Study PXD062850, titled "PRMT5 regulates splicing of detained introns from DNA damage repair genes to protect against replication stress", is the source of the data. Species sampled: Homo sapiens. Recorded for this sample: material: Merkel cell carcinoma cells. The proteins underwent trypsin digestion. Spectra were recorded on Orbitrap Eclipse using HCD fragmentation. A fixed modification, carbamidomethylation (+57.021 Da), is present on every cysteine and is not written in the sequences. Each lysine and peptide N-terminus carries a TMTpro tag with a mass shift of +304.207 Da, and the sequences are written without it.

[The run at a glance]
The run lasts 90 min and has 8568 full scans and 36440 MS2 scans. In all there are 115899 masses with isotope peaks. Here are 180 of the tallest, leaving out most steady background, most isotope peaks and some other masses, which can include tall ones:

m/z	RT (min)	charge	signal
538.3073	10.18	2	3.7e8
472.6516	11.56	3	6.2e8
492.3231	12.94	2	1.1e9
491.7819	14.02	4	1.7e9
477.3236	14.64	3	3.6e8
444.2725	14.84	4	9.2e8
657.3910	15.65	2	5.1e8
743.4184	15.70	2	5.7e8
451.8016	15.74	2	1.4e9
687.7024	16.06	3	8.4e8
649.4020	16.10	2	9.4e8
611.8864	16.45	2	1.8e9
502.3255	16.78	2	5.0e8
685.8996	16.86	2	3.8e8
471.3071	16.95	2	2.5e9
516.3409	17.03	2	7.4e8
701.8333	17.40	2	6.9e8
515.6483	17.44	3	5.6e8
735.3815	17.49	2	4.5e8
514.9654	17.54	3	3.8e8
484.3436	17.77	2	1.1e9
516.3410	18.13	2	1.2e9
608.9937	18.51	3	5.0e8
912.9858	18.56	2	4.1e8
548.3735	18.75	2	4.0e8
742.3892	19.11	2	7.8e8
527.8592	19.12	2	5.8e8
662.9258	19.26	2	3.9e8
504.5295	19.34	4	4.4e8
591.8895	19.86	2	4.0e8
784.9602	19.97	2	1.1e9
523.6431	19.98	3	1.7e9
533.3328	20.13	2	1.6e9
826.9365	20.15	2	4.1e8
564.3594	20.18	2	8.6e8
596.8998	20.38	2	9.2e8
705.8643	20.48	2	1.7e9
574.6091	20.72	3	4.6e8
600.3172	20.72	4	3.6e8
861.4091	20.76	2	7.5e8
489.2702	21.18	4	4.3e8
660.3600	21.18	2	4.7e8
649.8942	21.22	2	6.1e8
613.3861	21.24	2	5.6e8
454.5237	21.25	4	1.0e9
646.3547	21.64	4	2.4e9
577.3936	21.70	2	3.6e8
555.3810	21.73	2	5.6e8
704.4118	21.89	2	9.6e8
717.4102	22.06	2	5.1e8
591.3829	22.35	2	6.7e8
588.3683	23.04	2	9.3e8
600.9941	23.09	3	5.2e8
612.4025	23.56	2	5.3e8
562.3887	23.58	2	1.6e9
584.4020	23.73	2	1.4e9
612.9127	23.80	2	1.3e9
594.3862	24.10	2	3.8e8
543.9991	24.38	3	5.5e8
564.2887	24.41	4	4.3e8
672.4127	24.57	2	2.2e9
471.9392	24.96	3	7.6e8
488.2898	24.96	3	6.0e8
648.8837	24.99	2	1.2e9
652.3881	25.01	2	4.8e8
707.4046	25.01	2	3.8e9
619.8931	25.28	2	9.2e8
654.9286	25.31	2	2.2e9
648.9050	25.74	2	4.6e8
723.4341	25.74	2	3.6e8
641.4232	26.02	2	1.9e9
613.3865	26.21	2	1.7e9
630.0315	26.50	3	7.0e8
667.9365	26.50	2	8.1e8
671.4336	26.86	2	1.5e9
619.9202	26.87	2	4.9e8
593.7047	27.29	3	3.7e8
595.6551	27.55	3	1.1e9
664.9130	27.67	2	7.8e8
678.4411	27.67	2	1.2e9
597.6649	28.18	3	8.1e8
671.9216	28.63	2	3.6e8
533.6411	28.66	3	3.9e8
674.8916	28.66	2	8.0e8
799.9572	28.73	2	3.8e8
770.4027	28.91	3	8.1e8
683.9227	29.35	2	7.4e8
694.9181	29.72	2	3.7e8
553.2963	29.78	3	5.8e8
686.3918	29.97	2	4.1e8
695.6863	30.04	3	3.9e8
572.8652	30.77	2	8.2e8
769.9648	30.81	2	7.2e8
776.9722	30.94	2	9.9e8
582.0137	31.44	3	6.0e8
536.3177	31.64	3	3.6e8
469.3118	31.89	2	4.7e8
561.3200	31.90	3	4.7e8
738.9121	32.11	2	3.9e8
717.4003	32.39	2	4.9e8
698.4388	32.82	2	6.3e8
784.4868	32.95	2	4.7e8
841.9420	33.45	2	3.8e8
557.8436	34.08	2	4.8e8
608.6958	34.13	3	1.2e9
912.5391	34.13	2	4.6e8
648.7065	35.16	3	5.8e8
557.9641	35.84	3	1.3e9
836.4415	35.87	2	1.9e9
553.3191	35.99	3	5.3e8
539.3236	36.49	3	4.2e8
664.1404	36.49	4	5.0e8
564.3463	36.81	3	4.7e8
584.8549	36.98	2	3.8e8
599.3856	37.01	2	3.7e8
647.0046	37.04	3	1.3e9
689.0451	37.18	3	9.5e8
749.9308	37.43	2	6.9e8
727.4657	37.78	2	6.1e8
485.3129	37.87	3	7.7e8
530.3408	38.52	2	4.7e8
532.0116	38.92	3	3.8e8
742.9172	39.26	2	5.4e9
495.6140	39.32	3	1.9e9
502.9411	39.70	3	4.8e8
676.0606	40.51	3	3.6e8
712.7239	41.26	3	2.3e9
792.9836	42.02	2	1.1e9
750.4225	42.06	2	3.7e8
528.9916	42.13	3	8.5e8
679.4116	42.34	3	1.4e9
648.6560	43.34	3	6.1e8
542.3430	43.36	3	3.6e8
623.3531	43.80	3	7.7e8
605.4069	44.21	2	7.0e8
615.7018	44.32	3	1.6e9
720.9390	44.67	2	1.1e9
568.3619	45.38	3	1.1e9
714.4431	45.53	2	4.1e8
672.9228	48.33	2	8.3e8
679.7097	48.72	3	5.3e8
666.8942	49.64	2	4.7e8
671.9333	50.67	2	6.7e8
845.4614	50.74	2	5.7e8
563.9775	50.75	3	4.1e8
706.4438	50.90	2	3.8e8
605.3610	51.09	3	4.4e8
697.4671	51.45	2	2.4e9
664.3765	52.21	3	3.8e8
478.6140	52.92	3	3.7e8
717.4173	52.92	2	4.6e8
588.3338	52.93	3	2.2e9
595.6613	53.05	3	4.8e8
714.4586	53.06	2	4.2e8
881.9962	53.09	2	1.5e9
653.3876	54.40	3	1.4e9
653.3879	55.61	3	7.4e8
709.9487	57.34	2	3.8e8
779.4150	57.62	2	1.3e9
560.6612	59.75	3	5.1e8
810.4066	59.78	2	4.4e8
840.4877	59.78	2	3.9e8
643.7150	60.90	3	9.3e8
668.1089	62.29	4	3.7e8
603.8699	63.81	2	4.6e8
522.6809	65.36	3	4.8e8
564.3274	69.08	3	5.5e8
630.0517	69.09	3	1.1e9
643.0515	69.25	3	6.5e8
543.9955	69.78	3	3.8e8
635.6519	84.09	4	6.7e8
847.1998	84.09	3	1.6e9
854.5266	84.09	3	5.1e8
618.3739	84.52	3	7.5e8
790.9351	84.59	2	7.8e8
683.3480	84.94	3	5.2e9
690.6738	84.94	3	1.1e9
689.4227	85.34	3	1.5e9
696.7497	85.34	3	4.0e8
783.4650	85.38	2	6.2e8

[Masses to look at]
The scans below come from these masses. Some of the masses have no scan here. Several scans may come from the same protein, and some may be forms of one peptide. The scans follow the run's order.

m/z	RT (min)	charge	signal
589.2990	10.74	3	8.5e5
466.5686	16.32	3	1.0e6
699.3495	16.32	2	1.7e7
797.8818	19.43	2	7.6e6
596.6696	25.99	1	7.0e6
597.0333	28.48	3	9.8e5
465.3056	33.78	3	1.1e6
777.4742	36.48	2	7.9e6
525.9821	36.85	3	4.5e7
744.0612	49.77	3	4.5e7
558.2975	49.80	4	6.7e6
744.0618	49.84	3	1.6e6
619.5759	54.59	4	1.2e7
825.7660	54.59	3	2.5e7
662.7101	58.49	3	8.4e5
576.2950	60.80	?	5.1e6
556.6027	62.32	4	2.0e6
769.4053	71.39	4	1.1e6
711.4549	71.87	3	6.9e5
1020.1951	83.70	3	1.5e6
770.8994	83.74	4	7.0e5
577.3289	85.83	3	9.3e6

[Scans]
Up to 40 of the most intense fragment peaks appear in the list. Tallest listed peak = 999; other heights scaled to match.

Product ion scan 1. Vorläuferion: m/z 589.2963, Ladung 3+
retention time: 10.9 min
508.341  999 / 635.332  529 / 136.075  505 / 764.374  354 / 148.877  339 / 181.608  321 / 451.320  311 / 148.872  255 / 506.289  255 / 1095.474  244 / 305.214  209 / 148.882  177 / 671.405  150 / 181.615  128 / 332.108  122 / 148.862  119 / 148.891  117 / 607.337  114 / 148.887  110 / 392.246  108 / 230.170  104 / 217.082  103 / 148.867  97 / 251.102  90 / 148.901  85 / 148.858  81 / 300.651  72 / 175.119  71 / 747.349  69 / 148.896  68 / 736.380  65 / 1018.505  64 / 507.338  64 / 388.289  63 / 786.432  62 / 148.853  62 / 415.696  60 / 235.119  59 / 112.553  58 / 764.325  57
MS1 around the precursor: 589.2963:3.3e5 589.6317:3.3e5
Ion assignments:
508.34	y2+
635.33	b3+
136.08	Imm-Y
764.37	b4+
451.32	y1+
506.29	b2+
1095.47	b7+
305.21	tag ion
671.41	y3+
332.11	int TDD
607.34	a3+
392.25	b1+
217.08	int TD
747.35	b4-NH3+
736.38	a4+
786.43	y4+
First choice: SNEETDDYGK [firm]
Source protein: Cyclin-dependent kinase 12 (CDK12, Q9NYV4)

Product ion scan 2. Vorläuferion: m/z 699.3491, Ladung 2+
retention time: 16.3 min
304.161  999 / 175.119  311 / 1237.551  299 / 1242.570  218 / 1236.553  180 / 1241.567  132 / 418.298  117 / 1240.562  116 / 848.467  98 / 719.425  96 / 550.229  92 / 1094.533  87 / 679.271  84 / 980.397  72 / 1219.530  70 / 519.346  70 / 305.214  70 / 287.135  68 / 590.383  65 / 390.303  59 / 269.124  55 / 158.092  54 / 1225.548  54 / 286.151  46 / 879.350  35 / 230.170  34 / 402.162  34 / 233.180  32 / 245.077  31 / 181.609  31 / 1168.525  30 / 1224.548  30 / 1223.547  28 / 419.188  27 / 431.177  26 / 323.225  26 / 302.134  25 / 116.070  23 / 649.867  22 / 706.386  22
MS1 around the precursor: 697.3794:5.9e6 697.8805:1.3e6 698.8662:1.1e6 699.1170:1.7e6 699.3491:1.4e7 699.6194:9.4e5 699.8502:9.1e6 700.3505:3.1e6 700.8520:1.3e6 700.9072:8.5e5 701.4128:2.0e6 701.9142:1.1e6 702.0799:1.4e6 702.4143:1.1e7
Ion assignments:
304.16	y2+
175.12	y1+
418.30	b1+
848.47	b5+
719.43	b4+
550.23	y4+
1094.53	b7+
679.27	y5+
980.40	y8+
519.35	b2+
305.21	tag ion
287.14	y2-NH3+
590.38	b3+
390.30	a1+
158.09	y1-NH3+
286.15	y2-H2O+
879.35	y7+
402.16	y3-NH3+
245.08	int DE
419.19	y3+
431.18	y7-H2O++
302.13	int TAE
First choice: LTAEEMDER [firm]
Source protein: Ras GTPase-activating-like protein IQGAP1 (IQGAP1, P46940)

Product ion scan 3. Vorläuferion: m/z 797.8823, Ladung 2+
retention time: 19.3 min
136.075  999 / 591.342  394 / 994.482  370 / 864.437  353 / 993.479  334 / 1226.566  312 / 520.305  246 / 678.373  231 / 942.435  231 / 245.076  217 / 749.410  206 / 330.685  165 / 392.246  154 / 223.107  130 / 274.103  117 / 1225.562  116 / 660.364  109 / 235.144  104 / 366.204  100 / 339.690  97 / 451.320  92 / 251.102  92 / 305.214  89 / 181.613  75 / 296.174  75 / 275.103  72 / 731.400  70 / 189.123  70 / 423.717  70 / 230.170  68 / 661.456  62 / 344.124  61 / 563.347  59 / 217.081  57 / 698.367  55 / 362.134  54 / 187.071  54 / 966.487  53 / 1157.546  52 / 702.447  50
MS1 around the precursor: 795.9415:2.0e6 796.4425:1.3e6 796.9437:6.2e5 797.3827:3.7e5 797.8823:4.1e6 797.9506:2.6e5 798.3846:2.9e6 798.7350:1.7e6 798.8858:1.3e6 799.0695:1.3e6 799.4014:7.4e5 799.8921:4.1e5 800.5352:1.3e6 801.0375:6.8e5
Ion assignments:
136.08	Imm-Y
591.34	b3+
994.48	b7+ iso1
864.44	b6+
993.48	b7+
520.31	b2+
678.37	b4+
245.08	int DE
749.41	b5+
392.25	b1+
223.11	int YS-CO
274.10	int SAD
1225.56	b9-H2O+
660.36	b4-H2O+
251.10	int YS
305.21	tag ion
731.40	b5-H2O+
189.12	y2+
563.35	a3+
217.08	int DE-CO
187.07	int AD
First choice: SQASADEYSYVA [firm]
Source protein: Cullin-2 (CUL2, Q13617)

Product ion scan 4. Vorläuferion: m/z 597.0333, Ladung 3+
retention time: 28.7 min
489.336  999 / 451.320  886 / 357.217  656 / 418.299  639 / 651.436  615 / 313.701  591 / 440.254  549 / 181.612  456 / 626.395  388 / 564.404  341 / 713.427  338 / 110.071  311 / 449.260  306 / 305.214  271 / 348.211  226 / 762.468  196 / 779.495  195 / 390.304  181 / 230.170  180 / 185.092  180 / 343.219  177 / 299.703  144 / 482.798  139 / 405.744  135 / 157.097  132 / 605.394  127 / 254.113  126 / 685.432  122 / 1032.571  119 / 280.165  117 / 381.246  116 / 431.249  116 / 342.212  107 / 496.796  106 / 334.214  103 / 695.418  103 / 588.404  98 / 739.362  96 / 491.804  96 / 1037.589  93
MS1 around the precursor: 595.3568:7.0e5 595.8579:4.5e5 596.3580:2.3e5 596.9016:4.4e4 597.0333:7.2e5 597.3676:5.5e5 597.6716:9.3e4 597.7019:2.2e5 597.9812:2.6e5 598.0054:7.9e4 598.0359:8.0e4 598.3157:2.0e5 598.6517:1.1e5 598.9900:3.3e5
Ion assignments:
489.34	b2+
451.32	y1+
357.22	b4++
418.30	b1+
651.44	y3+
313.70	b3++
440.25	b6-H2O++
626.40	b3+
564.40	y2+
713.43	b4+
110.07	Imm-H
449.26	b6++
305.21	tag ion
348.21	b4-H2O++
762.47	y4-NH3+
779.50	y4+
390.30	a1+
185.09	int SP
405.74	b5++
157.10	int SP-CO
685.43	a4+
381.25	y4-H2O++
496.80	b7-H2O++
695.42	b4-H2O+
First choice: IAHSPSLQSLK [firm]
Source protein: RNA exonuclease 1 homolog (REXO1, Q8N1G1)

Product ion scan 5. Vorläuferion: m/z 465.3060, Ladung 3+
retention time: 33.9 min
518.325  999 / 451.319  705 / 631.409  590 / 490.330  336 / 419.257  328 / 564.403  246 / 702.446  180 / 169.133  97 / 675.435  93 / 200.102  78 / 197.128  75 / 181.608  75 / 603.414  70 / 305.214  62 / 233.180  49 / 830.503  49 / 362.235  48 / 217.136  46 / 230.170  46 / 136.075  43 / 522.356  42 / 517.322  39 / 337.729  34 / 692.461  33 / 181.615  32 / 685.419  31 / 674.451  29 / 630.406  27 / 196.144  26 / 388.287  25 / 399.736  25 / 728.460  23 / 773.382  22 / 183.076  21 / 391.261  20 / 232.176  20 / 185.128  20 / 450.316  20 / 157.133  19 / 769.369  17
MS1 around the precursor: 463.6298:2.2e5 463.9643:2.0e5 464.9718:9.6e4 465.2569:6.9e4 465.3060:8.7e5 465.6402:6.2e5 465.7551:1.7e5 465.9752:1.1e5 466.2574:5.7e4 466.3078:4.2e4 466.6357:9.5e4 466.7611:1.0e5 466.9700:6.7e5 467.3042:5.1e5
Ion assignments:
518.33	b3+
451.32	y1+
631.41	b4+
490.33	a3+
419.26	b2+
564.40	y2+
702.45	b5+
675.44	y3-NH3+
200.10	int AQ
603.41	a4+
305.21	tag ion
830.50	b6+
362.24	b1+
692.46	y3+
674.45	y3-H2O+
391.26	a2+
185.13	int LA
157.13	int LA-CO
First choice: GGVLAQIK [firm]
Source protein: C-type lectin domain family 18 member A (CLEC18A, A5D8T8) (or a close relative)

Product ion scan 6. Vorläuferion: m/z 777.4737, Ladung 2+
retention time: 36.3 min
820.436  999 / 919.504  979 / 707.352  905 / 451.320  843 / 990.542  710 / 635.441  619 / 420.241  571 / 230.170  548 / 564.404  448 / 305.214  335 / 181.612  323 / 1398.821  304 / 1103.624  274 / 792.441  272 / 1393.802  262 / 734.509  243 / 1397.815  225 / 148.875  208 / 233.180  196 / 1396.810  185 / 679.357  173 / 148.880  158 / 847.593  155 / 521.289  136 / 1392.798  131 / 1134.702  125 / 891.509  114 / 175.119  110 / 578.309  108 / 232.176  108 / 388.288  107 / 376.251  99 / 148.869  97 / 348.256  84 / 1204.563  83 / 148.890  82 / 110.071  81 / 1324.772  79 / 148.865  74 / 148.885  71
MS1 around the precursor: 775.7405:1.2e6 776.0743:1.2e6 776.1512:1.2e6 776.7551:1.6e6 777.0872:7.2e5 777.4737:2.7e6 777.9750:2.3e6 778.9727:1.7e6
Ion assignments:
820.44	b5+
919.50	b6+
707.35	b4+
451.32	y1+
990.54	b7+
635.44	y3+
420.24	b1+
564.40	y2+
305.21	tag ion
1103.62	b8+
792.44	a5+
734.51	y4+
679.36	a4+
847.59	y5+
521.29	b2+
1134.70	y8+
891.51	a6+
578.31	b3+
First choice: DTGELVALK [firm]
Source protein: Cyclin-dependent kinase 12 (CDK12, Q9NYV4)

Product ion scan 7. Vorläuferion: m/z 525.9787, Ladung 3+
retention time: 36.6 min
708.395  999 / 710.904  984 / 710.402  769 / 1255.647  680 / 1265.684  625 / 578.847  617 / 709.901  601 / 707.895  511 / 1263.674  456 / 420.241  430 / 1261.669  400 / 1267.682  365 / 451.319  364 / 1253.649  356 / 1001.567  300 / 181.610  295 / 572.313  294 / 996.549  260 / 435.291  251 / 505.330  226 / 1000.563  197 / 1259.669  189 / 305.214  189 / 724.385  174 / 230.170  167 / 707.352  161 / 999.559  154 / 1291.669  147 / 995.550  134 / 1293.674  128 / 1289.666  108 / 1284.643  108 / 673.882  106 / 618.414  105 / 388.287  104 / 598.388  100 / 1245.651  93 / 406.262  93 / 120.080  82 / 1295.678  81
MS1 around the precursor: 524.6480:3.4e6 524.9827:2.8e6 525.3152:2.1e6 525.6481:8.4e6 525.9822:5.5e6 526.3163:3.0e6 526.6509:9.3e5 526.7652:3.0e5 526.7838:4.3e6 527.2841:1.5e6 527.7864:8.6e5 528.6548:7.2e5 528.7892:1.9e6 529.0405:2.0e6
Ion assignments: none made
First choice: unassigned

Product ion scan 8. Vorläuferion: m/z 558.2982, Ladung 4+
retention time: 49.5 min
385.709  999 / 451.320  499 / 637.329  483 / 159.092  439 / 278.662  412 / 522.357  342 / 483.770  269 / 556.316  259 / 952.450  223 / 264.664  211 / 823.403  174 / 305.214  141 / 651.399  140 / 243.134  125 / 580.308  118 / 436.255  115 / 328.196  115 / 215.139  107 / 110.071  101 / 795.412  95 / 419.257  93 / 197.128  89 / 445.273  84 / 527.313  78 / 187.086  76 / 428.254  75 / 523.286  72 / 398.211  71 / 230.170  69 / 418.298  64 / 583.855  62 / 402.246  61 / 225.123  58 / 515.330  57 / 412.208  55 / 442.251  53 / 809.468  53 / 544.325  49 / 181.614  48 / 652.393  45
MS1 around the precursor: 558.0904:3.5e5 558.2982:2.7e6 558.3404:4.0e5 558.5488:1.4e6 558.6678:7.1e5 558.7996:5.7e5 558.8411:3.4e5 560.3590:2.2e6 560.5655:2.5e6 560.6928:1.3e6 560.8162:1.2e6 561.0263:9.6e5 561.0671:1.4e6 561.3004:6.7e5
Ion assignments:
451.32	y1+
637.33	b4+
159.09	Imm-W
522.36	y2+
952.45	b6+
823.40	b5+
305.21	tag ion
651.40	y3+
580.31	b3+
436.26	b1+
795.41	a5+
523.29	b2+
809.47	y5+
First choice: MSGGWELELNGTEAK [firm]
Source protein: Complement component 1 Q subcomponent-binding protein, mitochondrial (C1QBP, Q07021)

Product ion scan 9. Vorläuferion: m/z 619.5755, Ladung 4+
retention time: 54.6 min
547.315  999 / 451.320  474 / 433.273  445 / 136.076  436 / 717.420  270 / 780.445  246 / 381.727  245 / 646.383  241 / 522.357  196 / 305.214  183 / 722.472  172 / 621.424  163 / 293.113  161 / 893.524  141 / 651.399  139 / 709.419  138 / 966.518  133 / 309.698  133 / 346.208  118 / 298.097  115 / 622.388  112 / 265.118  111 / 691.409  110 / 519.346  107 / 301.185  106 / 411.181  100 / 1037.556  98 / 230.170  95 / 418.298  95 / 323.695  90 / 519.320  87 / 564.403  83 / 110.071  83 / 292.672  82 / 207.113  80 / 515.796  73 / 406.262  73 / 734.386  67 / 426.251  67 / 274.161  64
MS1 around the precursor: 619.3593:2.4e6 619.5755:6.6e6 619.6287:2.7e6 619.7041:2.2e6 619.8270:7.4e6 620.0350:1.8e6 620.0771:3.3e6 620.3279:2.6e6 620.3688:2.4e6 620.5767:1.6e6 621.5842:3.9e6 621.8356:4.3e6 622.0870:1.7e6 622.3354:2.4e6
Ion assignments:
547.32	b2+
451.32	y1+
433.27	b1+
136.08	Imm-Y
717.42	b4+
780.45	y4+
646.38	b3+
522.36	y2+
305.21	tag ion
293.11	int YE
893.52	y5+
651.40	y3+
298.10	int CH
265.12	int YE-CO
411.18	int LCH
519.32	a2+
110.07	Imm-H
515.80	y6++
First choice: QNVAYEYLCHLEEAK [firm]
Source protein: Ras GTPase-activating-like protein IQGAP1 (IQGAP1, P46940)

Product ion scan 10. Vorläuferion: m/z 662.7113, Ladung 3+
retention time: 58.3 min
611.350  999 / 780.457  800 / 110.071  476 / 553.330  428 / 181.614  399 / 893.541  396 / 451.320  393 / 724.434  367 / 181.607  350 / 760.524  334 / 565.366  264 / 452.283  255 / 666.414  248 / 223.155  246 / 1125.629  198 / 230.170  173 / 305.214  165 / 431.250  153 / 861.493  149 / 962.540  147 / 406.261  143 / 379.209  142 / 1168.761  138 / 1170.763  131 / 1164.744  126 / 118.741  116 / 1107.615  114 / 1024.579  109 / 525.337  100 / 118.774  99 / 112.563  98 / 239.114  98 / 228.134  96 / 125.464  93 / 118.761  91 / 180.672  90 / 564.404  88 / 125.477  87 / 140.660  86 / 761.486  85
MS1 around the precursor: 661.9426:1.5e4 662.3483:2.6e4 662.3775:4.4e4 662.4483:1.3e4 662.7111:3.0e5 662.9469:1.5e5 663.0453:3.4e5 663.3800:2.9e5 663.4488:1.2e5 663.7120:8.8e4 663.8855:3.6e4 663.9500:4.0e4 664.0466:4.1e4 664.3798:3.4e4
Ion assignments:
611.35	y2+
780.46	b4+
110.07	Imm-H
553.33	b2+
893.54	b5+
451.32	y1+
724.43	y3+
666.41	b3+
1125.63	b7+
305.21	tag ion
431.25	y4++
861.49	y4+
962.54	y5+
406.26	b1+
1107.62	b7-H2O+
1024.58	b6+
525.34	a2+
239.11	int TH
228.13	int IN
First choice: TFINLMTHICK [firm]
Source protein: V-type proton ATPase subunit H (ATP6V1H, Q9UI12)

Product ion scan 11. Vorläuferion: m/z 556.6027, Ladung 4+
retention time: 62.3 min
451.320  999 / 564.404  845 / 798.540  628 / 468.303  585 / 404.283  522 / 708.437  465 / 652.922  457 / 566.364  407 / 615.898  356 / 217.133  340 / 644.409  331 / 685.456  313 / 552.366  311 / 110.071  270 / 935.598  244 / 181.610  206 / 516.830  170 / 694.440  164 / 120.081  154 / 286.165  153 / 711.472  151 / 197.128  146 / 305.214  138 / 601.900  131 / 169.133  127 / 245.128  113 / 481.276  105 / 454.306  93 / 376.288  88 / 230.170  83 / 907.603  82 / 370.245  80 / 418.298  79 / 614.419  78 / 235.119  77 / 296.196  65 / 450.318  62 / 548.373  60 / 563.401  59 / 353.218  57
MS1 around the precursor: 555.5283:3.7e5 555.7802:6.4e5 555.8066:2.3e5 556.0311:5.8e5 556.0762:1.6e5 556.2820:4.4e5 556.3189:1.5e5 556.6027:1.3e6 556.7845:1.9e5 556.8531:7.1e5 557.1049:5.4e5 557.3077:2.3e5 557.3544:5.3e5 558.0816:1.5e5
Ion assignments:
451.32	y1+
564.40	y2+
798.54	b5+
468.30	b6++
404.28	b1+
708.44	b11++
566.36	b8++
615.90	b9++
217.13	int PF-CO
644.41	b10++
685.46	b4+
110.07	Imm-H
935.60	b6+
516.83	b7++
694.44	y3-NH3+
120.08	Imm-F
711.47	y3+
197.13	int PV
305.21	tag ion
169.13	int PV-CO
245.13	int PF
481.28	int PVVGQ
376.29	a1+
907.60	a6+
614.42	b3+
235.12	int HP
296.20	int PVV
353.22	int PVVG
First choice: VPLALHPVVGQPFLK [firm]
Source protein: Cyclin-dependent kinase 12 (CDK12, Q9NYV4)

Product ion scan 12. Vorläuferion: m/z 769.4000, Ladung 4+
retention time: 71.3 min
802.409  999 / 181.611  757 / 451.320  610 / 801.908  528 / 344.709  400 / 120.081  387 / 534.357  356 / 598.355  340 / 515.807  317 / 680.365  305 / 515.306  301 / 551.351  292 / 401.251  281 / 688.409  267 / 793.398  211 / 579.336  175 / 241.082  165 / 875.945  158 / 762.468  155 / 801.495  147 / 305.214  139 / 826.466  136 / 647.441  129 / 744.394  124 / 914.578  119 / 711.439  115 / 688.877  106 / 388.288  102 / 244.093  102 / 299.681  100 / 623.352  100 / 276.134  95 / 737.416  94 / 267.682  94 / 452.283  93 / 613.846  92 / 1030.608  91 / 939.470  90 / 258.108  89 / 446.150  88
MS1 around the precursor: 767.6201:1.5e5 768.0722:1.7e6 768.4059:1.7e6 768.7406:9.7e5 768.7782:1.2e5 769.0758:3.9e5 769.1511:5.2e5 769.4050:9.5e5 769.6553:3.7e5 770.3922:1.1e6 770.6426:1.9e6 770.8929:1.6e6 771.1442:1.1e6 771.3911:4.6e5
Ion assignments:
802.41	b11++ iso1
451.32	y1+
801.91	b11++
344.71	b3++
120.08	Imm-F
534.36	y2-CH4SO+
598.36	y2+
515.81	b6++ iso1
680.37	b9++
515.31	b6++
551.35	b2+
401.25	b4++
688.41	b3+
793.40	b11-NH3++
579.34	b7++
762.47	y4-CH4SO+
801.50	b4+
305.21	tag ion
826.47	y4+
647.44	y3-CH4SO+
744.39	b10++
914.58	b5+
711.44	y3+
244.09	int DQ
299.68	y2++
276.13	int FQ
267.68	y2-CH4SO++
452.28	b1+
613.85	b8-H2O++
939.47	b13++
258.11	int QE
446.15	int DQSD
First choice: FVHLLDQSDQDFQEELDLM[+15.9949]K [firm]
Source protein: Ras GTPase-activating-like protein IQGAP1 (IQGAP1, P46940)

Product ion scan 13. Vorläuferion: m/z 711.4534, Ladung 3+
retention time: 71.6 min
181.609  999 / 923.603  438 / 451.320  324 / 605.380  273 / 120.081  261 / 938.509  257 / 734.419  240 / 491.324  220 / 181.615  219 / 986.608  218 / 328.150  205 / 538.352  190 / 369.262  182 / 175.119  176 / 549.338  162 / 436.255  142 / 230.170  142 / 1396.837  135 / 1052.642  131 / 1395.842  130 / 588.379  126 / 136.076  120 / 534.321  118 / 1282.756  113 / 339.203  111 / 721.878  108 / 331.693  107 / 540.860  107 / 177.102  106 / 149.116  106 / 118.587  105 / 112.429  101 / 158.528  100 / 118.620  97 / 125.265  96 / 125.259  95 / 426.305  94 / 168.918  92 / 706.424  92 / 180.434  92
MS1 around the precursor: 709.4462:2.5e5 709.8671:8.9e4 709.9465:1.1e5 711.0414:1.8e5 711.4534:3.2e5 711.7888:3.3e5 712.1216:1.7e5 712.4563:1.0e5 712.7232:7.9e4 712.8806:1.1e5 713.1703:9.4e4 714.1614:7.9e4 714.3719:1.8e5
Ion assignments:
923.60	y8+
605.38	b5++
491.32	b3++
369.26	b1++
175.12	y1+
1396.84	y12+ iso1
1052.64	y9+
1395.84	y12+
1282.76	y11+
339.20	int PLQ
540.86	b4++
First choice: KLMVEPLQAILIR [firm]
Source protein: Cullin-2 (CUL2, Q13617)

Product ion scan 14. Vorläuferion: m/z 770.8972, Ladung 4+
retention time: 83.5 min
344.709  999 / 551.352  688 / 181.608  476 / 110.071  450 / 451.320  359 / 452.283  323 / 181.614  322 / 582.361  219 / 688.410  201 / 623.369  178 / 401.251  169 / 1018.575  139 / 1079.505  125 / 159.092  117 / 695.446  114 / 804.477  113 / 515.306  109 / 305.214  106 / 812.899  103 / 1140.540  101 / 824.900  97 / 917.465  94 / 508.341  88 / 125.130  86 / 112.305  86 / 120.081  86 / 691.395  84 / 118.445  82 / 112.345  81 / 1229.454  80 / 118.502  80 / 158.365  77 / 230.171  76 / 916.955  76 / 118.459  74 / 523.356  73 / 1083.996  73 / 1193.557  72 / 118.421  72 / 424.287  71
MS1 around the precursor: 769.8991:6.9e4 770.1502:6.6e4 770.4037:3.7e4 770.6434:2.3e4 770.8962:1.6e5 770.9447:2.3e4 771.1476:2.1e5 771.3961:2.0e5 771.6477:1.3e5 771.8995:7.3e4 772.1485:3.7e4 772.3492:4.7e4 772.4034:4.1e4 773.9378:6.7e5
Against scan 12, the neutral mass is about 5.99 Da heavier. Shared peaks include scan 12's b1+, b2+, b3+, b3++, b4++, b6++ and y1+.
Ion assignments:
344.71	b3++
551.35	b2+
110.07	Imm-H
451.32	y1+
452.28	b1+
582.36	y2+
688.41	b3+
401.25	b4++
1079.51	b15++
695.45	y3+
515.31	b6++
305.21	tag ion
812.90	b11++
1140.54	y16++
120.08	Imm-F
523.36	a2+
1084.00	y15++
1193.56	b17++
424.29	a1+
First choice: FVHLLDQSDQDFQEELDLMK plus a sodium ion in place of a proton (+21.982 Da), site not determined [good]
Source protein: Ras GTPase-activating-like protein IQGAP1 (IQGAP1, P46940)

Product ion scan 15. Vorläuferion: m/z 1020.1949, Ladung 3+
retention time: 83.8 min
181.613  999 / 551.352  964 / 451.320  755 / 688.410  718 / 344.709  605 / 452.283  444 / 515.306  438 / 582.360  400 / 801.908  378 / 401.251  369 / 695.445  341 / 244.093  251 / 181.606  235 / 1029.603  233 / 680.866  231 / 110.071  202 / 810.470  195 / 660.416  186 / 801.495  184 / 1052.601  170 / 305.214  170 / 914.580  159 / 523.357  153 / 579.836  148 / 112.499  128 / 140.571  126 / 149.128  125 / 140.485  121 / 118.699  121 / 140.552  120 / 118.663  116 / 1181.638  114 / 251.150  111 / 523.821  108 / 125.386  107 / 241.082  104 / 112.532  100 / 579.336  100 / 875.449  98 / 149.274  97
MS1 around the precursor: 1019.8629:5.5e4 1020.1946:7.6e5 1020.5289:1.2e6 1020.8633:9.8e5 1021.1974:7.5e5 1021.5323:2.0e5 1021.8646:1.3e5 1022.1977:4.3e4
Against scan 12, this peptide measures about 16.01 Da lighter. Recurring here: scan 12's b3++, b4+, b4++, b5+, b6++, b7++, b11++ and y1+. Moved by the same mass: that scan's y2+ to 582.36, y3+ to 695.45, y4+ to 810.47.
Ion assignments:
551.35	b2+
451.32	y1+
688.41	b3+
344.71	b3++
452.28	b1+
515.31	b6++
582.36	y2+
801.91	b11++
401.25	b4++
695.45	y3+
244.09	int DQ
1029.60	b6+
110.07	Imm-H
810.47	y4+
660.42	a3+
801.50	b4+
1052.60	y6+
305.21	tag ion
914.58	b5+
523.36	a2+
1181.64	y7+
251.15	int HL
579.34	b7++
875.45	b12++
First choice: FVHLLDQSDQDFQEELDLMK [firm]
Source protein: Ras GTPase-activating-like protein IQGAP1 (IQGAP1, P46940)

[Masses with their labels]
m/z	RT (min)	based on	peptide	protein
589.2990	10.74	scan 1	SNEETDDYGK	CDK12
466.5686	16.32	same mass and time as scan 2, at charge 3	LTAEEMDER	IQGAP1
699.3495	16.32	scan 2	LTAEEMDER	IQGAP1
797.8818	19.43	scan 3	SQASADEYSYVA	CUL2
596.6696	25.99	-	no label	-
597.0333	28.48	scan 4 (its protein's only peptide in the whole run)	IAHSPSLQSLK	REXO1 (rests on one peptide)
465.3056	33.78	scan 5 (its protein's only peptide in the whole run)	GGVLAQIK	CLEC18A (or a close relative) (rests on one peptide)
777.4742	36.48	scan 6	DTGELVALK	CDK12
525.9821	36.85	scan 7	no label	-
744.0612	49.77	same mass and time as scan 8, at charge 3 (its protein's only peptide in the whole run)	MSGGWELELNGTEAK	C1QBP (rests on one peptide)
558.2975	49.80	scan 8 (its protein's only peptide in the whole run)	MSGGWELELNGTEAK	C1QBP (rests on one peptide)
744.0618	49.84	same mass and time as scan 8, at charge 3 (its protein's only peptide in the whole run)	MSGGWELELNGTEAK	C1QBP (rests on one peptide)
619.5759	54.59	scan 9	QNVAYEYLCHLEEAK	IQGAP1
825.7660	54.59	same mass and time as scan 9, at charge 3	QNVAYEYLCHLEEAK	IQGAP1
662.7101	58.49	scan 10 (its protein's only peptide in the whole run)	TFINLMTHICK	ATP6V1H (rests on one peptide)
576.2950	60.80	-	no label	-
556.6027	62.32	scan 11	VPLALHPVVGQPFLK	CDK12
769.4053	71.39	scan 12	FVHLLDQSDQDFQEELDLM[+15.9949]K	IQGAP1
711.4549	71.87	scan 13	KLMVEPLQAILIR	CUL2
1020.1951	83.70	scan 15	FVHLLDQSDQDFQEELDLMK	IQGAP1
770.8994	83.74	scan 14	FVHLLDQSDQDFQEELDLMK with a sodium ion in place of a proton (+21.982 Da); the site is not settled	IQGAP1
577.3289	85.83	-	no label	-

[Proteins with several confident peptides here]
- Scans 1, 6 and 11: 3 peptides of Cyclin-dependent kinase 12 (CDK12, Q9NYV4). These scans cover residues 154-163, 748-756 and 1408-1422 of its 1490 residues.
- Scans 2, 9, 12, 14 and 15: 3 peptides of Ras GTPase-activating-like protein IQGAP1 (IQGAP1, P46940). These scans cover residues 26-34, 37-51 and 872-891 of its 1657 residues.
- Scans 3 and 13: 2 peptides of Cullin-2 (CUL2, Q13617). These scans cover residues 149-161 and 734-745 of its 745 residues.